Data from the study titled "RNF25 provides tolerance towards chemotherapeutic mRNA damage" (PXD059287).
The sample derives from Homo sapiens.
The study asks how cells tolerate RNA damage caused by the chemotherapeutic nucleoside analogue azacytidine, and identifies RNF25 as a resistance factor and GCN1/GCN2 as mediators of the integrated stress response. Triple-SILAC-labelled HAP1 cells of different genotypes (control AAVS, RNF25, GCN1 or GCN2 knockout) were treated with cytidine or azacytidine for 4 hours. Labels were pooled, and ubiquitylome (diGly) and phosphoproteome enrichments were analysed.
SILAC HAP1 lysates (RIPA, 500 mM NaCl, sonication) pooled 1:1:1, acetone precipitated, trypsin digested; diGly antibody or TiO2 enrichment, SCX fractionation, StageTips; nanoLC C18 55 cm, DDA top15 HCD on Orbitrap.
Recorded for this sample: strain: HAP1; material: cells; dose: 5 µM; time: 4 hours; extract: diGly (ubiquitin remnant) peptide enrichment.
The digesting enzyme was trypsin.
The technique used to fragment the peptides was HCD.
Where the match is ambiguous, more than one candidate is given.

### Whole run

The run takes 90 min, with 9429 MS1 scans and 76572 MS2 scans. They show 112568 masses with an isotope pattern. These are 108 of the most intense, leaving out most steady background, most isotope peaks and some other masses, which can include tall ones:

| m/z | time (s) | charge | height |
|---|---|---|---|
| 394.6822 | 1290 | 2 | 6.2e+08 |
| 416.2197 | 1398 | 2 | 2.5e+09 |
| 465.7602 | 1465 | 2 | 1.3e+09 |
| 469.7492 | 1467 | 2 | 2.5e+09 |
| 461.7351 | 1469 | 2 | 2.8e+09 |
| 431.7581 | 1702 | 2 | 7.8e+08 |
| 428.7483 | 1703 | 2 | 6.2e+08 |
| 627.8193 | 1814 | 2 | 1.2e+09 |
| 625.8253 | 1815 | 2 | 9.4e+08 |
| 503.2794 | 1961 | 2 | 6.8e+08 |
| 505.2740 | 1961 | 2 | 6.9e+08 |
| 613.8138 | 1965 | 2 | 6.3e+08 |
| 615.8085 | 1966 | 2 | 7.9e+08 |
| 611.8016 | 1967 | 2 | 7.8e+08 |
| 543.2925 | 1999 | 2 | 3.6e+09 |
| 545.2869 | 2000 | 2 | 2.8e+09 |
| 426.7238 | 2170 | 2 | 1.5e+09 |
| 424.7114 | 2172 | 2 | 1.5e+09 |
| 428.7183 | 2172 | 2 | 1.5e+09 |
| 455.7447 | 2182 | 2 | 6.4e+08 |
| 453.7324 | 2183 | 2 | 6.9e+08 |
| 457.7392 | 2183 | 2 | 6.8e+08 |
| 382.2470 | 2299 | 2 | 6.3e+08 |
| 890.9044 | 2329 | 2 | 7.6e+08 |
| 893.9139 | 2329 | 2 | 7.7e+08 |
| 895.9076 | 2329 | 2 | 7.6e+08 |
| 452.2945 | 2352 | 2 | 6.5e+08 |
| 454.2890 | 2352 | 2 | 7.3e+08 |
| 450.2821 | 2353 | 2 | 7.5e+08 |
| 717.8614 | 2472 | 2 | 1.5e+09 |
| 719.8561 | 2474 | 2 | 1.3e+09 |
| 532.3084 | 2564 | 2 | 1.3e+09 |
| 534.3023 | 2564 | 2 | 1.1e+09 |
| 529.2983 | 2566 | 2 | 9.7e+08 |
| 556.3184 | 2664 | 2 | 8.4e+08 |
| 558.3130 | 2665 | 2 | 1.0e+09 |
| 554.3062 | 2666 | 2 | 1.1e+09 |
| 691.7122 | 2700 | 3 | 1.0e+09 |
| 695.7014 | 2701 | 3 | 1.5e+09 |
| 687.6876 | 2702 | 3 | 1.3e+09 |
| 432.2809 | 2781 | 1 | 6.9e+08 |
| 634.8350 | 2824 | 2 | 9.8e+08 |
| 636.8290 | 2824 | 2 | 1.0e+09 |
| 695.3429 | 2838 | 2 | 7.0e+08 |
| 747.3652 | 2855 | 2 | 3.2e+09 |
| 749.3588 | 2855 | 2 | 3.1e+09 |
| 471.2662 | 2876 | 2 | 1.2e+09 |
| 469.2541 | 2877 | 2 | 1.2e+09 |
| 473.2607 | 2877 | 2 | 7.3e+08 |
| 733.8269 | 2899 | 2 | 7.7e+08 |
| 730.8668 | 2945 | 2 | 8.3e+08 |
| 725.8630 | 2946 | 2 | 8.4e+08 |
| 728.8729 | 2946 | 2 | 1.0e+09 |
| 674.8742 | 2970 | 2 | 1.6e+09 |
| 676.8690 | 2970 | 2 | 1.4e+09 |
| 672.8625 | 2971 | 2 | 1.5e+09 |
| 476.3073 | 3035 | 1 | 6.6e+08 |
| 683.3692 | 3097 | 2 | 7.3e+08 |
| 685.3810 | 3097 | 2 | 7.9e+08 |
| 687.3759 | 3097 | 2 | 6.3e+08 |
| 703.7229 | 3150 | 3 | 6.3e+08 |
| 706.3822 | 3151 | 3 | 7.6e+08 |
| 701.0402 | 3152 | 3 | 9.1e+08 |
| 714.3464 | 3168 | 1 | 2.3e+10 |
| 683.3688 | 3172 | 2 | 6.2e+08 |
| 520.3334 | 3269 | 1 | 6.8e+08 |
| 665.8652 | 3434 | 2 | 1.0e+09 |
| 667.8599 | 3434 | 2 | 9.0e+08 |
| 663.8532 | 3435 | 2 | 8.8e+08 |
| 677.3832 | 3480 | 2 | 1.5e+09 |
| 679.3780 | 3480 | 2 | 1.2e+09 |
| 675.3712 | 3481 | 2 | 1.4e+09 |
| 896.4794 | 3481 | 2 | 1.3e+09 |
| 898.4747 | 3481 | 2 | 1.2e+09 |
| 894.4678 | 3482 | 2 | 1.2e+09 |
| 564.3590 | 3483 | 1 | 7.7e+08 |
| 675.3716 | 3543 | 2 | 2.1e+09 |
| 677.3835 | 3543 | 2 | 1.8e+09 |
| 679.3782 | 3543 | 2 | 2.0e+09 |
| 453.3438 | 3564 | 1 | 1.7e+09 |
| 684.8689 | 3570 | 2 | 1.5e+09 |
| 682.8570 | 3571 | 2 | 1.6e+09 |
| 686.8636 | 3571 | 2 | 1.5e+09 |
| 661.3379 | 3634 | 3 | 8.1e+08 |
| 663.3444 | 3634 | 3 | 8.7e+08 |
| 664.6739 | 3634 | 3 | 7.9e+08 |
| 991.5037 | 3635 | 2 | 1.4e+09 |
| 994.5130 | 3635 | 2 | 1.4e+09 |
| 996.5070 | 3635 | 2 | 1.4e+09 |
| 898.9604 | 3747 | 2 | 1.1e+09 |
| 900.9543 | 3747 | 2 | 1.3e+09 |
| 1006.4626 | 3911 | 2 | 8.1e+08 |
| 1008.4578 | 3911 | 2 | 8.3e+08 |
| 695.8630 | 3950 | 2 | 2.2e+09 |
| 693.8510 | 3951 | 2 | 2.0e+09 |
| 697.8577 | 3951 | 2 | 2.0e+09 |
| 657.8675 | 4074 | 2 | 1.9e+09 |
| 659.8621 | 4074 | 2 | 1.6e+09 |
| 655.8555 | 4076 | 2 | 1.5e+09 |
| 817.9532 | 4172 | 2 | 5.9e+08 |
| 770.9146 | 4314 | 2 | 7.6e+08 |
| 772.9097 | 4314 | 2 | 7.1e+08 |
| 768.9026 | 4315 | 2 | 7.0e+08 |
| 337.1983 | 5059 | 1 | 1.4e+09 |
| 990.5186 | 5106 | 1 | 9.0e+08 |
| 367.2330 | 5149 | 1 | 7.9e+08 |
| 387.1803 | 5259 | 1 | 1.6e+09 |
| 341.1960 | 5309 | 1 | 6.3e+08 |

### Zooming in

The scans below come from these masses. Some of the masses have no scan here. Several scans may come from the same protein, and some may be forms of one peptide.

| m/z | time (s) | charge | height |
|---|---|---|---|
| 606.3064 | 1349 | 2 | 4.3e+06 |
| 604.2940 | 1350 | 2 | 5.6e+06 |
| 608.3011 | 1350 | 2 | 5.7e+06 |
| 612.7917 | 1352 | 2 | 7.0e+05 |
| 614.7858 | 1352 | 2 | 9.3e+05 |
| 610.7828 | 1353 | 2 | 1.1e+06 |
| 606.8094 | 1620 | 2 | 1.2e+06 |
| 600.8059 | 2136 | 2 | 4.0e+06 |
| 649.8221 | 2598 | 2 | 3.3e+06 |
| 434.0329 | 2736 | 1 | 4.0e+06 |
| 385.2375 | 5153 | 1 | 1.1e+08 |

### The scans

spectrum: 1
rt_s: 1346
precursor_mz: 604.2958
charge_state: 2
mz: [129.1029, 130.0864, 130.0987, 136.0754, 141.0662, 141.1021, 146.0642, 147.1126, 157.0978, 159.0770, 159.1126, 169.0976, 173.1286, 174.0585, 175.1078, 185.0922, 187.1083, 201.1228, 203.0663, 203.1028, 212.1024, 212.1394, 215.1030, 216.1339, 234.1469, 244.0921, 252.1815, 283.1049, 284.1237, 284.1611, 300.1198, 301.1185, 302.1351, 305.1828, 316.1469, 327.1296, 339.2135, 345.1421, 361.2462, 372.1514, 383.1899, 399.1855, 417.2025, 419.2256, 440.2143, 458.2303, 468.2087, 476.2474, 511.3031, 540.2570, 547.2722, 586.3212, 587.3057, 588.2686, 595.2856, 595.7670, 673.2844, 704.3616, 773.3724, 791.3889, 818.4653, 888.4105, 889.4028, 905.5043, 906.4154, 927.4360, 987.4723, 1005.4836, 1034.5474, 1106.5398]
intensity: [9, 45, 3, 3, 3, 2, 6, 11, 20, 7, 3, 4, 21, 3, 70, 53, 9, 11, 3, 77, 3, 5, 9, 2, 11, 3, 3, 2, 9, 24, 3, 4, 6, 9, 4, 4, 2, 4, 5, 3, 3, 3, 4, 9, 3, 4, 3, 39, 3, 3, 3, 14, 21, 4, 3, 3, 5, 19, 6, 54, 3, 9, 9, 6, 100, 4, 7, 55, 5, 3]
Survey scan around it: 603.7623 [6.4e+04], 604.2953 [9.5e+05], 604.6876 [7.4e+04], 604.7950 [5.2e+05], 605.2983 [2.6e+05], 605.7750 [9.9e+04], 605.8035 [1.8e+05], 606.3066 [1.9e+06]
Putative IDs:
  TTVDSVEGNASK | 0.99
Peak annotations:
y1-18	129.1029
y1-17	130.0864
internal-AS-18	141.0662
y1	147.1126
internal-AS	159.0770
internal-SV-28	159.1126
internal-SV-18	169.0976
internal-TV-28	173.1286
a2	175.1078
b2-18	185.0922
internal-SV	187.1083
internal-TV	201.1228
internal-DS	203.0663
b2	203.1028
internal-VD	215.1030
y2-18	216.1339
y2	234.1469
internal-VDS-18	284.1237
b3-18	284.1611
internal-VDS	302.1351
y3	305.1828
internal-EGNA	372.1514
b4-18	399.1855
b4	417.2025
y4	419.2256
y5-18	458.2303
y5	476.2474
y6-17	588.2686
precursor-18(2+)	595.2856
y7	704.3616
y8-18	773.3724
y8	791.3889
y9-18	888.4105
y9-17	889.4028
y9	906.4154
y10-18	987.4723
y10	1005.4836
y11	1106.5398

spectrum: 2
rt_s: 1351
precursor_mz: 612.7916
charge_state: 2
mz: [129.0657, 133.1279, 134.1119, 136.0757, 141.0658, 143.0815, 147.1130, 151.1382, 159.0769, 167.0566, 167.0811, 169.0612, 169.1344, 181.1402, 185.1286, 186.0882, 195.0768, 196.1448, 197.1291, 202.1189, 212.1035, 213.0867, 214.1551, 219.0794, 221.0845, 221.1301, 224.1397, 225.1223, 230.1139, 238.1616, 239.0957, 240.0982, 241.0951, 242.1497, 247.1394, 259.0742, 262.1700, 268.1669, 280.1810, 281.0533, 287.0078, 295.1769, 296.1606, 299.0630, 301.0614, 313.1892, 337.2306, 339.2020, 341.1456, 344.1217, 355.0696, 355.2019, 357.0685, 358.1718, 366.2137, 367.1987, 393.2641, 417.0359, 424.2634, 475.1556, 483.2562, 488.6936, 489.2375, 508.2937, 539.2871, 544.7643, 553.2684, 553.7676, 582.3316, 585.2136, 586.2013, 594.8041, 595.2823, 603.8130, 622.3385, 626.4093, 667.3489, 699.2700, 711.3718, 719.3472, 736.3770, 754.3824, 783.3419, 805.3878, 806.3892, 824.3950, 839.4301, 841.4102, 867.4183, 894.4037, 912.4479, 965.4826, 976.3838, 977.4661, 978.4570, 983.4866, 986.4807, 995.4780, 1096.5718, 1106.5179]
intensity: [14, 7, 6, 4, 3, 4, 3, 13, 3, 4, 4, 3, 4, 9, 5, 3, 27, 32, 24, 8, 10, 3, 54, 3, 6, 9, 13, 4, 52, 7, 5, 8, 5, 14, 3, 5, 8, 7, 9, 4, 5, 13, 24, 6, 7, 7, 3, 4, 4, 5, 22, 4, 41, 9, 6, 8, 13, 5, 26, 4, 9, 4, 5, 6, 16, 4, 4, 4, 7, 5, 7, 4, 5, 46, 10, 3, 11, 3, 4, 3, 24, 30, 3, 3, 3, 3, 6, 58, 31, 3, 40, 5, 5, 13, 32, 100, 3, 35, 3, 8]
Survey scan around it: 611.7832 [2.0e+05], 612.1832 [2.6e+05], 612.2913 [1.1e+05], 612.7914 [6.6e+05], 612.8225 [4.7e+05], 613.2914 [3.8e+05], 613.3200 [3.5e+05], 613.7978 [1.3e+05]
Putative IDs:
  TQQMNNDLEK(+4.03) | 0.90
Peak annotations:
y1-18	133.1279
y1-17	134.1119
y1	151.1382
a2	202.1189
b2-18	212.1035
b2-17	213.0867
b2	230.1139
y2-18	262.1700
y2	280.1810
b3-17	341.1456
internal-NND	344.1217
b3	358.1718
y3	393.2641
y8-18(2+)	489.2375
y4	508.2937
y9-18(2+)	553.2684
y9-18(2+) M+1	553.7676
y5	622.3385
y6-17	719.3472
y6	736.3770
y7	867.4183
y8-18	977.4661
y8-17	978.4570
y8	995.4780
y9-17	1106.5179

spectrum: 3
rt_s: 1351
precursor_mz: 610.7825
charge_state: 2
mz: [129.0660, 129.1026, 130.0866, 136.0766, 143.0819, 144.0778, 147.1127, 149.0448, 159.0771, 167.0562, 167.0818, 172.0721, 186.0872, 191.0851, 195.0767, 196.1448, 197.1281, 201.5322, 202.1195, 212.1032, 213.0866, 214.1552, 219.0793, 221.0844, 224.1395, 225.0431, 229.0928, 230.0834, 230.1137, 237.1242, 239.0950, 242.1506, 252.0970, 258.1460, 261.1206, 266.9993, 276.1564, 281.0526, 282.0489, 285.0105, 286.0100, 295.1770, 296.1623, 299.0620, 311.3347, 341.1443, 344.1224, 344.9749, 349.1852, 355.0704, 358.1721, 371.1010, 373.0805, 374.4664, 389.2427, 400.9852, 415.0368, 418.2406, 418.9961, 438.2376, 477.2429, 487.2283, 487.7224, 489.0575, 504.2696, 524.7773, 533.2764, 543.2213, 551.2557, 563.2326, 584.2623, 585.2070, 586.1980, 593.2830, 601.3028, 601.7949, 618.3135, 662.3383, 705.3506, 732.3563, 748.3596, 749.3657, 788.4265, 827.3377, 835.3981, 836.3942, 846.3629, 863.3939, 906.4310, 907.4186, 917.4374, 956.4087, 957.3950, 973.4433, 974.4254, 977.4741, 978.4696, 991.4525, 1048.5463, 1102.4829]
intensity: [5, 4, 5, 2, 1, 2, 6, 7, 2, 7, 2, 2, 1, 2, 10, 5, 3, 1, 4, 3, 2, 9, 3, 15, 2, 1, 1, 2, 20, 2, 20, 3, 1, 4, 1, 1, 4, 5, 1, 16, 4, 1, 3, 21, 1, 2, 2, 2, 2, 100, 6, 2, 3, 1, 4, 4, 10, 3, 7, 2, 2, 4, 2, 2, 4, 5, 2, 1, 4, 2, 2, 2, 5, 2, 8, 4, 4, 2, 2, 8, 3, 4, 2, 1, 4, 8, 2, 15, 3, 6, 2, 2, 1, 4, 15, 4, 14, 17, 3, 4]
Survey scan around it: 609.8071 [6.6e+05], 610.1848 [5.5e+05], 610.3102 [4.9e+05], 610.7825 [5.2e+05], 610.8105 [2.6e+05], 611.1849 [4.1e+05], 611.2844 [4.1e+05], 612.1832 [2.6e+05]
Relative to scan 2, this peptide measures about 4.02 Da lighter. The peaks in common include that scan's b2 and b3. Shifted by that mass: scan 2's y2 to 276.1564, y3 to 389.2427, y4 to 504.2696, y5 to 618.3135, y6 to 732.3563.
Putative IDs:
  TQQMNNDLEK | 0.99
Peak annotations:
y1-18	129.1026
y1-17	130.0866
y1	147.1127
a2	202.1195
b2-18	212.1032
b2-17	213.0866
b2	230.1137
y2-18	258.1460
y2	276.1564
b3-17	341.1443
internal-NND	344.1224
b3	358.1721
y3	389.2427
y8-18(2+)	487.2283
y8-17(2+)	487.7224
y4	504.2696
y9-18(2+)	551.2557
y5	618.3135
y6	732.3563
y7-17	846.3629
y7	863.3939
y8-18	973.4433
y8-17	974.4254
y8	991.4525
y9-17	1102.4829

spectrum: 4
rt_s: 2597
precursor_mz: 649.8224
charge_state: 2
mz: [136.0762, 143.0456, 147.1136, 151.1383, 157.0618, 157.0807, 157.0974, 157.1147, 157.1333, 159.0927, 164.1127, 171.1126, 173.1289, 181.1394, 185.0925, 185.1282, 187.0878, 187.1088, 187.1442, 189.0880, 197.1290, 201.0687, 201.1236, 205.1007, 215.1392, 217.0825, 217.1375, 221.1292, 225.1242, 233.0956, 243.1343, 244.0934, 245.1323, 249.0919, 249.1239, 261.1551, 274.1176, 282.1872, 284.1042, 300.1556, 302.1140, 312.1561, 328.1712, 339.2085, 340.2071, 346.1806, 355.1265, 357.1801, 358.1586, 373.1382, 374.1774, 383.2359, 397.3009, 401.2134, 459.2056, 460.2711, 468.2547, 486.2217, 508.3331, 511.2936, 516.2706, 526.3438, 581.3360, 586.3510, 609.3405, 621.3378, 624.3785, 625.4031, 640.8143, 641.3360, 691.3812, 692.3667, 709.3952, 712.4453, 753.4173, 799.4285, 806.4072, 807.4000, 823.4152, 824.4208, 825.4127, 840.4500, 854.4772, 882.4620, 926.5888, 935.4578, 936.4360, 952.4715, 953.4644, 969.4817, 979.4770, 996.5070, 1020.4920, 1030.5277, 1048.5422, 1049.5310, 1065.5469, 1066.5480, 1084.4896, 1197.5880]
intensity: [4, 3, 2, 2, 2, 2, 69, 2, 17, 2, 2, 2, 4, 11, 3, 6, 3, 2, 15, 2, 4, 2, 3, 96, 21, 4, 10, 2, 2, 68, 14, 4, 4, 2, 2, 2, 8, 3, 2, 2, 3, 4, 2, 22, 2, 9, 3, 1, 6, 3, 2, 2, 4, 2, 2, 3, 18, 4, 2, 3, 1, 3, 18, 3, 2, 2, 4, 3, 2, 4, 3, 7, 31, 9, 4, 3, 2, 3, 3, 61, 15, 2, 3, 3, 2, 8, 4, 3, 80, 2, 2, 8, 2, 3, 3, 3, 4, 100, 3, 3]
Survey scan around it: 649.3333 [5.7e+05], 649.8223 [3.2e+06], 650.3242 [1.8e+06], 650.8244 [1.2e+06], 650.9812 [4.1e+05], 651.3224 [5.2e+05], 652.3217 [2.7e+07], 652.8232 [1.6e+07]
Putative IDs:
  TMLEDQLEGTR(+6.02) | 0.99
Peak annotations:
y1-17	164.1127
y1	181.1394
a2	205.1007
internal-LE-28	215.1392
internal-ML-28	217.1375
internal-LE-18	225.1242
b2	233.0956
internal-LE	243.1343
internal-DQ	244.0934
internal-ML	245.1323
y2	282.1872
internal-LEG	300.1556
b3-18	328.1712
y3	339.2085
b3	346.1806
internal-EDQ-18	355.1265
internal-DQL	357.1801
internal-LED	358.1586
internal-EDQ	373.1382
internal-MLE	374.1774
y4	468.2547
internal-LEDQ	486.2217
y5	581.3360
precursor-18(2+)	640.8143
y6-18	691.3812
y6-17	692.3667
y6	709.3952
y7-18	806.4072
y7-17	807.4000
y7	824.4208
y8-18	935.4578
y8-17	936.4360
y8	953.4644
y9-18	1048.5422
y9-17	1049.5310
y9	1066.5480
y10	1197.5880

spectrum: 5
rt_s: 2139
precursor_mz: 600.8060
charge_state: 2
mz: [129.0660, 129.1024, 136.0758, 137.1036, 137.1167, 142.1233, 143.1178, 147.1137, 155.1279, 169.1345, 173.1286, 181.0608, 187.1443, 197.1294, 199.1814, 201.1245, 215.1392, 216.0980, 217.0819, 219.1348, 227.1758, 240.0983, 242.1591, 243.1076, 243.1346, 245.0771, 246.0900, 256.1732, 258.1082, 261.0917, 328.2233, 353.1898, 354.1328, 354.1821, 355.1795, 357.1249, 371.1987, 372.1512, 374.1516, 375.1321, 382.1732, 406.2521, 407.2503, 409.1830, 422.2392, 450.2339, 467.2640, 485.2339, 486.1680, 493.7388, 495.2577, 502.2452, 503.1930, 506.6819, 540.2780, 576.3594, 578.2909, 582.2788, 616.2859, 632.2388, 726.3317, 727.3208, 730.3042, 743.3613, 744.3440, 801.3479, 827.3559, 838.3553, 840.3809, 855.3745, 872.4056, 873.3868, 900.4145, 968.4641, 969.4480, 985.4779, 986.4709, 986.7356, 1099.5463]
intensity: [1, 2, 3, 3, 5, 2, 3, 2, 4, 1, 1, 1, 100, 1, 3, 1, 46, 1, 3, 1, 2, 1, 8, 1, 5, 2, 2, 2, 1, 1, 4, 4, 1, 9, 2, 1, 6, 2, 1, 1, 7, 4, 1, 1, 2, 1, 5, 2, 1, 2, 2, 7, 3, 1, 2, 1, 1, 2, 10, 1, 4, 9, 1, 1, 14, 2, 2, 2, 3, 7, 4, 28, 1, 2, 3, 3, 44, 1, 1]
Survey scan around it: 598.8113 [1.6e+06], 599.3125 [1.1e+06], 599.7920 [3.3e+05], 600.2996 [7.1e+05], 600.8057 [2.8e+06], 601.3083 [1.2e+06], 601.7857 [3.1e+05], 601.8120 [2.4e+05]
Putative IDs:
  TLLEQNMESK(+8.01) | 0.99
Peak annotations:
y1-18	137.1167
y1	155.1279
a2	187.1443
b2-18	197.1294
internal-LL-28	199.1814
b2	215.1392
internal-ES	217.0819
internal-LL	227.1758
internal-EQ-18	240.0983
y2	242.1591
internal-QN	243.1076
internal-LE	243.1346
internal-NM	246.0900
internal-EQ	258.1082
internal-ME	261.0917
b3	328.2233
y3-18	353.1898
internal-NME-18	357.1249
y3	371.1987
internal-EQN	372.1512
internal-QNM	374.1516
internal-NME	375.1321
internal-LEQN	485.2339
y8(2+)	493.7388
y4	502.2452
internal-EQNM	503.1930
y5	616.2859
y6-18	726.3317
y6-17	727.3208
y6	744.3440
y7-18	855.3745
y7	873.3868
y8-18	968.4641
y8-17	969.4480
y8	986.4709
y9	1099.5463

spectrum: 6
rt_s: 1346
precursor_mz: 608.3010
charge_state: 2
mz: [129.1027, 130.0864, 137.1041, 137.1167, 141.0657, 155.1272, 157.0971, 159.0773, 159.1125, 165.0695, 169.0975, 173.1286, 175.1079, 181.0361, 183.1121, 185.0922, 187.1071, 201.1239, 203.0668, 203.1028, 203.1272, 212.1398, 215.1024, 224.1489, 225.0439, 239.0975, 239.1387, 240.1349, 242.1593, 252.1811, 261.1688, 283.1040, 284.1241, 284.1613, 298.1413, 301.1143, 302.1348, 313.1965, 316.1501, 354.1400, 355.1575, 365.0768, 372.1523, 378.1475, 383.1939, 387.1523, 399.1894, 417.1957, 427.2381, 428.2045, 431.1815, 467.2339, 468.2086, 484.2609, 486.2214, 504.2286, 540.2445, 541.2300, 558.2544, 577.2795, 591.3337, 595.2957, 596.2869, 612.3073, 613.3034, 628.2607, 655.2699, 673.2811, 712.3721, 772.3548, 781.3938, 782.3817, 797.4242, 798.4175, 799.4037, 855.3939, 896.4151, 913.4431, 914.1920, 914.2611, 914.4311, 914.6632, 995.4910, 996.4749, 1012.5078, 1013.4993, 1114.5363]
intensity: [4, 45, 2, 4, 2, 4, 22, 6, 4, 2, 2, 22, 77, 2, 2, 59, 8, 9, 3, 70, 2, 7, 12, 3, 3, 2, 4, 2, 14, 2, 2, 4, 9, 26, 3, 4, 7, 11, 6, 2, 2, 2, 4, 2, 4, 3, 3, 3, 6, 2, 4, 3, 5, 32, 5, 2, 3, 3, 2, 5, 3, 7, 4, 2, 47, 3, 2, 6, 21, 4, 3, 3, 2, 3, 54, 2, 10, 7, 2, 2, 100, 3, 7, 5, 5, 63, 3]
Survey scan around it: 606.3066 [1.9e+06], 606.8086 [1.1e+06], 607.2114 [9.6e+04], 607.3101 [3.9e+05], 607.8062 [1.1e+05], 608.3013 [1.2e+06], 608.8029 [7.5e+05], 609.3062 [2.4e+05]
Relative to scan 1, this peptide measures about 8.01 Da heavier. Shared peaks include that scan's b2 and b4. Moved by the same mass: that scan's y1 to 155.1272, y2 to 242.1593, y3 to 313.1965, y4 to 427.2381, y5 to 484.2609.
Putative IDs:
  TTVDSVEGNASK(+8.01) | 0.99
Peak annotations:
y1-18	137.1167
internal-AS-18	141.0657
y1	155.1272
internal-AS	159.0773
internal-SV-28	159.1125
internal-SV-18	169.0975
internal-TV-28	173.1286
a2	175.1079
internal-TV-18	183.1121
b2-18	185.0922
internal-SV	187.1071
internal-TV	201.1239
internal-DS	203.0668
b2	203.1028
internal-VD	215.1024
y2-18	224.1489
y2	242.1593
internal-EGN-18	283.1040
internal-VDS-18	284.1241
b3-18	284.1613
internal-TVD-18	298.1413
internal-EGN	301.1143
internal-VDS	302.1348
y3	313.1965
internal-TVD	316.1501
internal-EGNA	372.1523
b4-18	399.1894
b4	417.1957
y4	427.2381
y5-17	467.2339
y5	484.2609
b5-18	486.2214
b5	504.2286
y6-18	595.2957
y6	613.3034
y7	712.3721
y8-18	781.3938
y8-17	782.3817
y8	799.4037
y9-18	896.4151
y9	914.4311
y10-18	995.4910
y10-17	996.4749
y10	1013.4993

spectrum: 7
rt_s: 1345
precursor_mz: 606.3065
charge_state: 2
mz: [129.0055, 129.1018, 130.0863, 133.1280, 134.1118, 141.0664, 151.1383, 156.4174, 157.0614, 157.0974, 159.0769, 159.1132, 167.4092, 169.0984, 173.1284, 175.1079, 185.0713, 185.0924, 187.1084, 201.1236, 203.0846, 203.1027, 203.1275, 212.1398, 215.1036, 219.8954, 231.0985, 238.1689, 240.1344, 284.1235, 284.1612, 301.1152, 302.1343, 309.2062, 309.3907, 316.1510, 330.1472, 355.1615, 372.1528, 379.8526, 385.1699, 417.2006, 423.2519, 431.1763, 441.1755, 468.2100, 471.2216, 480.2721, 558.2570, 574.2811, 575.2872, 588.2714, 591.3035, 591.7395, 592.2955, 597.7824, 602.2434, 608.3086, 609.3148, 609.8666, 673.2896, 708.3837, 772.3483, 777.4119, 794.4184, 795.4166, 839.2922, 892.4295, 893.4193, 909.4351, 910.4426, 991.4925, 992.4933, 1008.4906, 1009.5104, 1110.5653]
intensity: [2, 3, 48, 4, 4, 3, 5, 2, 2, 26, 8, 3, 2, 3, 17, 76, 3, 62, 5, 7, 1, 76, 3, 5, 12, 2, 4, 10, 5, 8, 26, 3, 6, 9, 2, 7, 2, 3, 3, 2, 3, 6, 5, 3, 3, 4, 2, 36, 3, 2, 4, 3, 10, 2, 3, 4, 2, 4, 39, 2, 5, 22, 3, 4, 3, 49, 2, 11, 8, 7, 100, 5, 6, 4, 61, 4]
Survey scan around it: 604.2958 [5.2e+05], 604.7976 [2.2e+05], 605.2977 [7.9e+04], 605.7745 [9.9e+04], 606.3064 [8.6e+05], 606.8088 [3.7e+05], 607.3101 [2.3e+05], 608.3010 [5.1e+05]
Against scan 1, the neutral mass is about 4.02 Da heavier. The peaks in common include scan 1's b2 and b4. Moved by the same mass: that scan's y1 to 151.1383, y2 to 238.1689, y3 to 309.2062, y4 to 423.2519, y5 to 480.2721.
Putative IDs:
  TTVDSVEGNASK(+4.03) | 0.99
Peak annotations:
y1-18	133.1280
y1-17	134.1118
internal-AS-18	141.0664
y1	151.1383
internal-AS	159.0769
internal-SV-28	159.1132
internal-SV-18	169.0984
internal-TV-28	173.1284
a2	175.1079
b2-18	185.0924
internal-SV	187.1084
internal-TV	201.1236
b2	203.1027
internal-VD	215.1036
y2	238.1689
internal-VDS-18	284.1235
b3-18	284.1612
internal-EGN	301.1152
internal-VDS	302.1343
y3	309.2062
internal-TVD	316.1510
internal-EGNA	372.1528
b4	417.2006
y4	423.2519
internal-DSVE	431.1763
y5	480.2721
y6-18	591.3035
y6	609.3148
y7	708.3837
y8-18	777.4119
y8	795.4166
y9-18	892.4295
y9-17	893.4193
y9	910.4426
y10-18	991.4925
y10-17	992.4933
y10	1009.5104
y11	1110.5653

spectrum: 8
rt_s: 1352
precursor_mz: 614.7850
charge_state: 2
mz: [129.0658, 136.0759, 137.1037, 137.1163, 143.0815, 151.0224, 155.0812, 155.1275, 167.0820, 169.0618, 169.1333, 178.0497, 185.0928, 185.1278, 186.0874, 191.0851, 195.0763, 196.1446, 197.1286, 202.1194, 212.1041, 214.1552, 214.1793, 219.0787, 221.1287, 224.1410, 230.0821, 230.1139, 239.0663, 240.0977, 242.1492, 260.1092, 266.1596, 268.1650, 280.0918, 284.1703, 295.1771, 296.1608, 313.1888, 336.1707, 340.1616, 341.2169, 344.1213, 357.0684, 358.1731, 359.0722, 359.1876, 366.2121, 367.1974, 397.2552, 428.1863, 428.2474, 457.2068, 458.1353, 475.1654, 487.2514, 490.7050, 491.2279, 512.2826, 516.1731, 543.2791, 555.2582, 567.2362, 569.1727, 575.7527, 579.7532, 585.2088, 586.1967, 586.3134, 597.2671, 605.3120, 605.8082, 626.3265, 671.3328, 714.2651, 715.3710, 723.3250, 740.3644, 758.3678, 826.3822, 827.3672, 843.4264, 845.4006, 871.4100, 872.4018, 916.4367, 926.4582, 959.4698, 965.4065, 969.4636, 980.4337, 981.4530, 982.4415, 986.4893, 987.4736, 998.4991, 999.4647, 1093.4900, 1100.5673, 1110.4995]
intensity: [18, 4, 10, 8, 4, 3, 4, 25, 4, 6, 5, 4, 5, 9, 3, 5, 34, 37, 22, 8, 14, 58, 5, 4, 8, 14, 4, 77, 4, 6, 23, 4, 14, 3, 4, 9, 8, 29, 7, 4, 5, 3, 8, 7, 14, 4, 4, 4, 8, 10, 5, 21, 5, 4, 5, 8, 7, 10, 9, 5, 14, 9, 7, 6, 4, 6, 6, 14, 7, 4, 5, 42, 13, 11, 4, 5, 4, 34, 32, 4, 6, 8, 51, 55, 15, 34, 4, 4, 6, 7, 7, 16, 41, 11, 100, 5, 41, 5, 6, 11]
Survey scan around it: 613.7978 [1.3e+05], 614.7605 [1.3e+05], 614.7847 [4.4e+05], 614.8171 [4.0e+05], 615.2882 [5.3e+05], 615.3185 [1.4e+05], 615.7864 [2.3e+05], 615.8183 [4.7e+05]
Compared with scan 3, this peptide measures about 8.00 Da heavier. Shared peaks include that scan's b2 and b3. Moved by the same mass: scan 3's y3 to 397.2552, y4 to 512.2826, y5 to 626.3265, y6 to 740.3644, y7 to 871.4100.
Putative IDs:
  TQQMNNDLEK(+8.01) | 0.90
Peak annotations:
y1-18	137.1163
y1	155.1275
a2	202.1194
b2-18	212.1041
b2	230.1139
y2-18	266.1596
y2	284.1703
b3-18	340.1616
internal-NND	344.1213
b3	358.1731
y3	397.2552
internal-NNDL	457.2068
internal-MNND	475.1654
y8-18(2+)	491.2279
y4	512.2826
y9-18(2+)	555.2582
y5	626.3265
y6	740.3644
y7	871.4100
y8-18	981.4530
y8-17	982.4415
y8	999.4647
y9-17	1110.4995

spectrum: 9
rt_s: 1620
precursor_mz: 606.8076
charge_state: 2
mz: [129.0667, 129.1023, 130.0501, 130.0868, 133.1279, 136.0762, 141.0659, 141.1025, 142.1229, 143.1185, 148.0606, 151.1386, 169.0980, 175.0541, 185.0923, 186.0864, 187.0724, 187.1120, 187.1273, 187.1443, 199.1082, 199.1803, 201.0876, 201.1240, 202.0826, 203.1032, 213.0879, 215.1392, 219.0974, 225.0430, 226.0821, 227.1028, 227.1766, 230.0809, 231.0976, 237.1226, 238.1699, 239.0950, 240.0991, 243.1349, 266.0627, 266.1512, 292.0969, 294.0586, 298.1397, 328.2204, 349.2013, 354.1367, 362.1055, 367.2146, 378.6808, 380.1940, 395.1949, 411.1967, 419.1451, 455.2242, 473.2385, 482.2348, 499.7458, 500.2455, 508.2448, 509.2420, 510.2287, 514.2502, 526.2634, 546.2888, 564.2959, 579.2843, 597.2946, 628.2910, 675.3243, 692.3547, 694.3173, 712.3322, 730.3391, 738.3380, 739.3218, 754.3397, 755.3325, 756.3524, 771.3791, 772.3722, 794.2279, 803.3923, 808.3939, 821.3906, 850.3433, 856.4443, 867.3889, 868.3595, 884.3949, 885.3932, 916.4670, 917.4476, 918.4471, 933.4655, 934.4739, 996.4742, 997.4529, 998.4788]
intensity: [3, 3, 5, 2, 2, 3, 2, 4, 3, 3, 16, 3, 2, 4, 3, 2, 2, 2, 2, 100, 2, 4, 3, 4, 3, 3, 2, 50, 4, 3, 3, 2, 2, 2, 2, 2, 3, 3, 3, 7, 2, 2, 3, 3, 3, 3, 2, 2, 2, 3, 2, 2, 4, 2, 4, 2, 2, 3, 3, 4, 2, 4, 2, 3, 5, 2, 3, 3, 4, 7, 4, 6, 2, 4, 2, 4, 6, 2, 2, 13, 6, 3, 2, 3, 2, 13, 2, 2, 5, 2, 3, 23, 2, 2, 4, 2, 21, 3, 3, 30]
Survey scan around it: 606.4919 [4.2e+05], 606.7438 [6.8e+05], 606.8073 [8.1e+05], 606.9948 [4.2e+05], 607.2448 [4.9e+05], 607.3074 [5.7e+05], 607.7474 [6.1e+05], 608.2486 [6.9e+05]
Relative to scan 5, the neutral mass is about 12.00 Da heavier. Shared peaks include scan 5's b2 and b3. Shifted by that mass: that scan's y4 to 514.2502, y5 to 628.2910, y6 to 756.3524, y7 to 885.3932, y8 to 998.4788.
Putative IDs:
  TLLEQNM(+15.99)ESK(+4.03) | 0.99
Peak annotations:
y1-18	133.1279
y1	151.1386
a2	187.1443
internal-LL-28	199.1803
b2	215.1392
internal-LL	227.1766
y2	238.1699
internal-LE	243.1349
b3	328.2204
y3-18	349.2013
y3	367.2146
y6(2+)	378.6808
y8(2+)	499.7458
y4	514.2502
y5-64	564.2959
y5	628.2910
y6-64	692.3547
y6-18	738.3380
y6-17	739.3218
y6	756.3524
y7-64	821.3906
y7-18	867.3889
y7-17	868.3595
y7	885.3932
y8	998.4788

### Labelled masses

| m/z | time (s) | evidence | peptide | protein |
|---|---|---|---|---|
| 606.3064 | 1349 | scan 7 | TTVDSVEGNASK(+4.03) | CCDC88A |
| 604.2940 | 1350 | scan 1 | TTVDSVEGNASK | CCDC88A |
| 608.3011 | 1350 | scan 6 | TTVDSVEGNASK(+8.01) | CCDC88A |
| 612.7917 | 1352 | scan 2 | TQQMNNDLEK(+4.03) | CCDC88A |
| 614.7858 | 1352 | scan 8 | TQQMNNDLEK(+8.01) | CCDC88A |
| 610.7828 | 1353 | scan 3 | TQQMNNDLEK | CCDC88A |
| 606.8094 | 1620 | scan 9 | TLLEQNM(+15.99)ESK(+4.03) | CCDC88A |
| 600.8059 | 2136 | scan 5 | TLLEQNMESK(+8.01) | CCDC88A |
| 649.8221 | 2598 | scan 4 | TMLEDQLEGTR(+6.02) | CCDC88A |
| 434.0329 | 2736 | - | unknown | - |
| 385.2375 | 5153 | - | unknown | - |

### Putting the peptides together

- Scans 1, 2, 3, 4, 5, 6, 7, 8 and 9: 4 peptides of Girdin (CCDC88A, Q3V6T2). These scans cover residues 361-371, 481-492, 918-927 and 1340-1349 of its 1871 residues.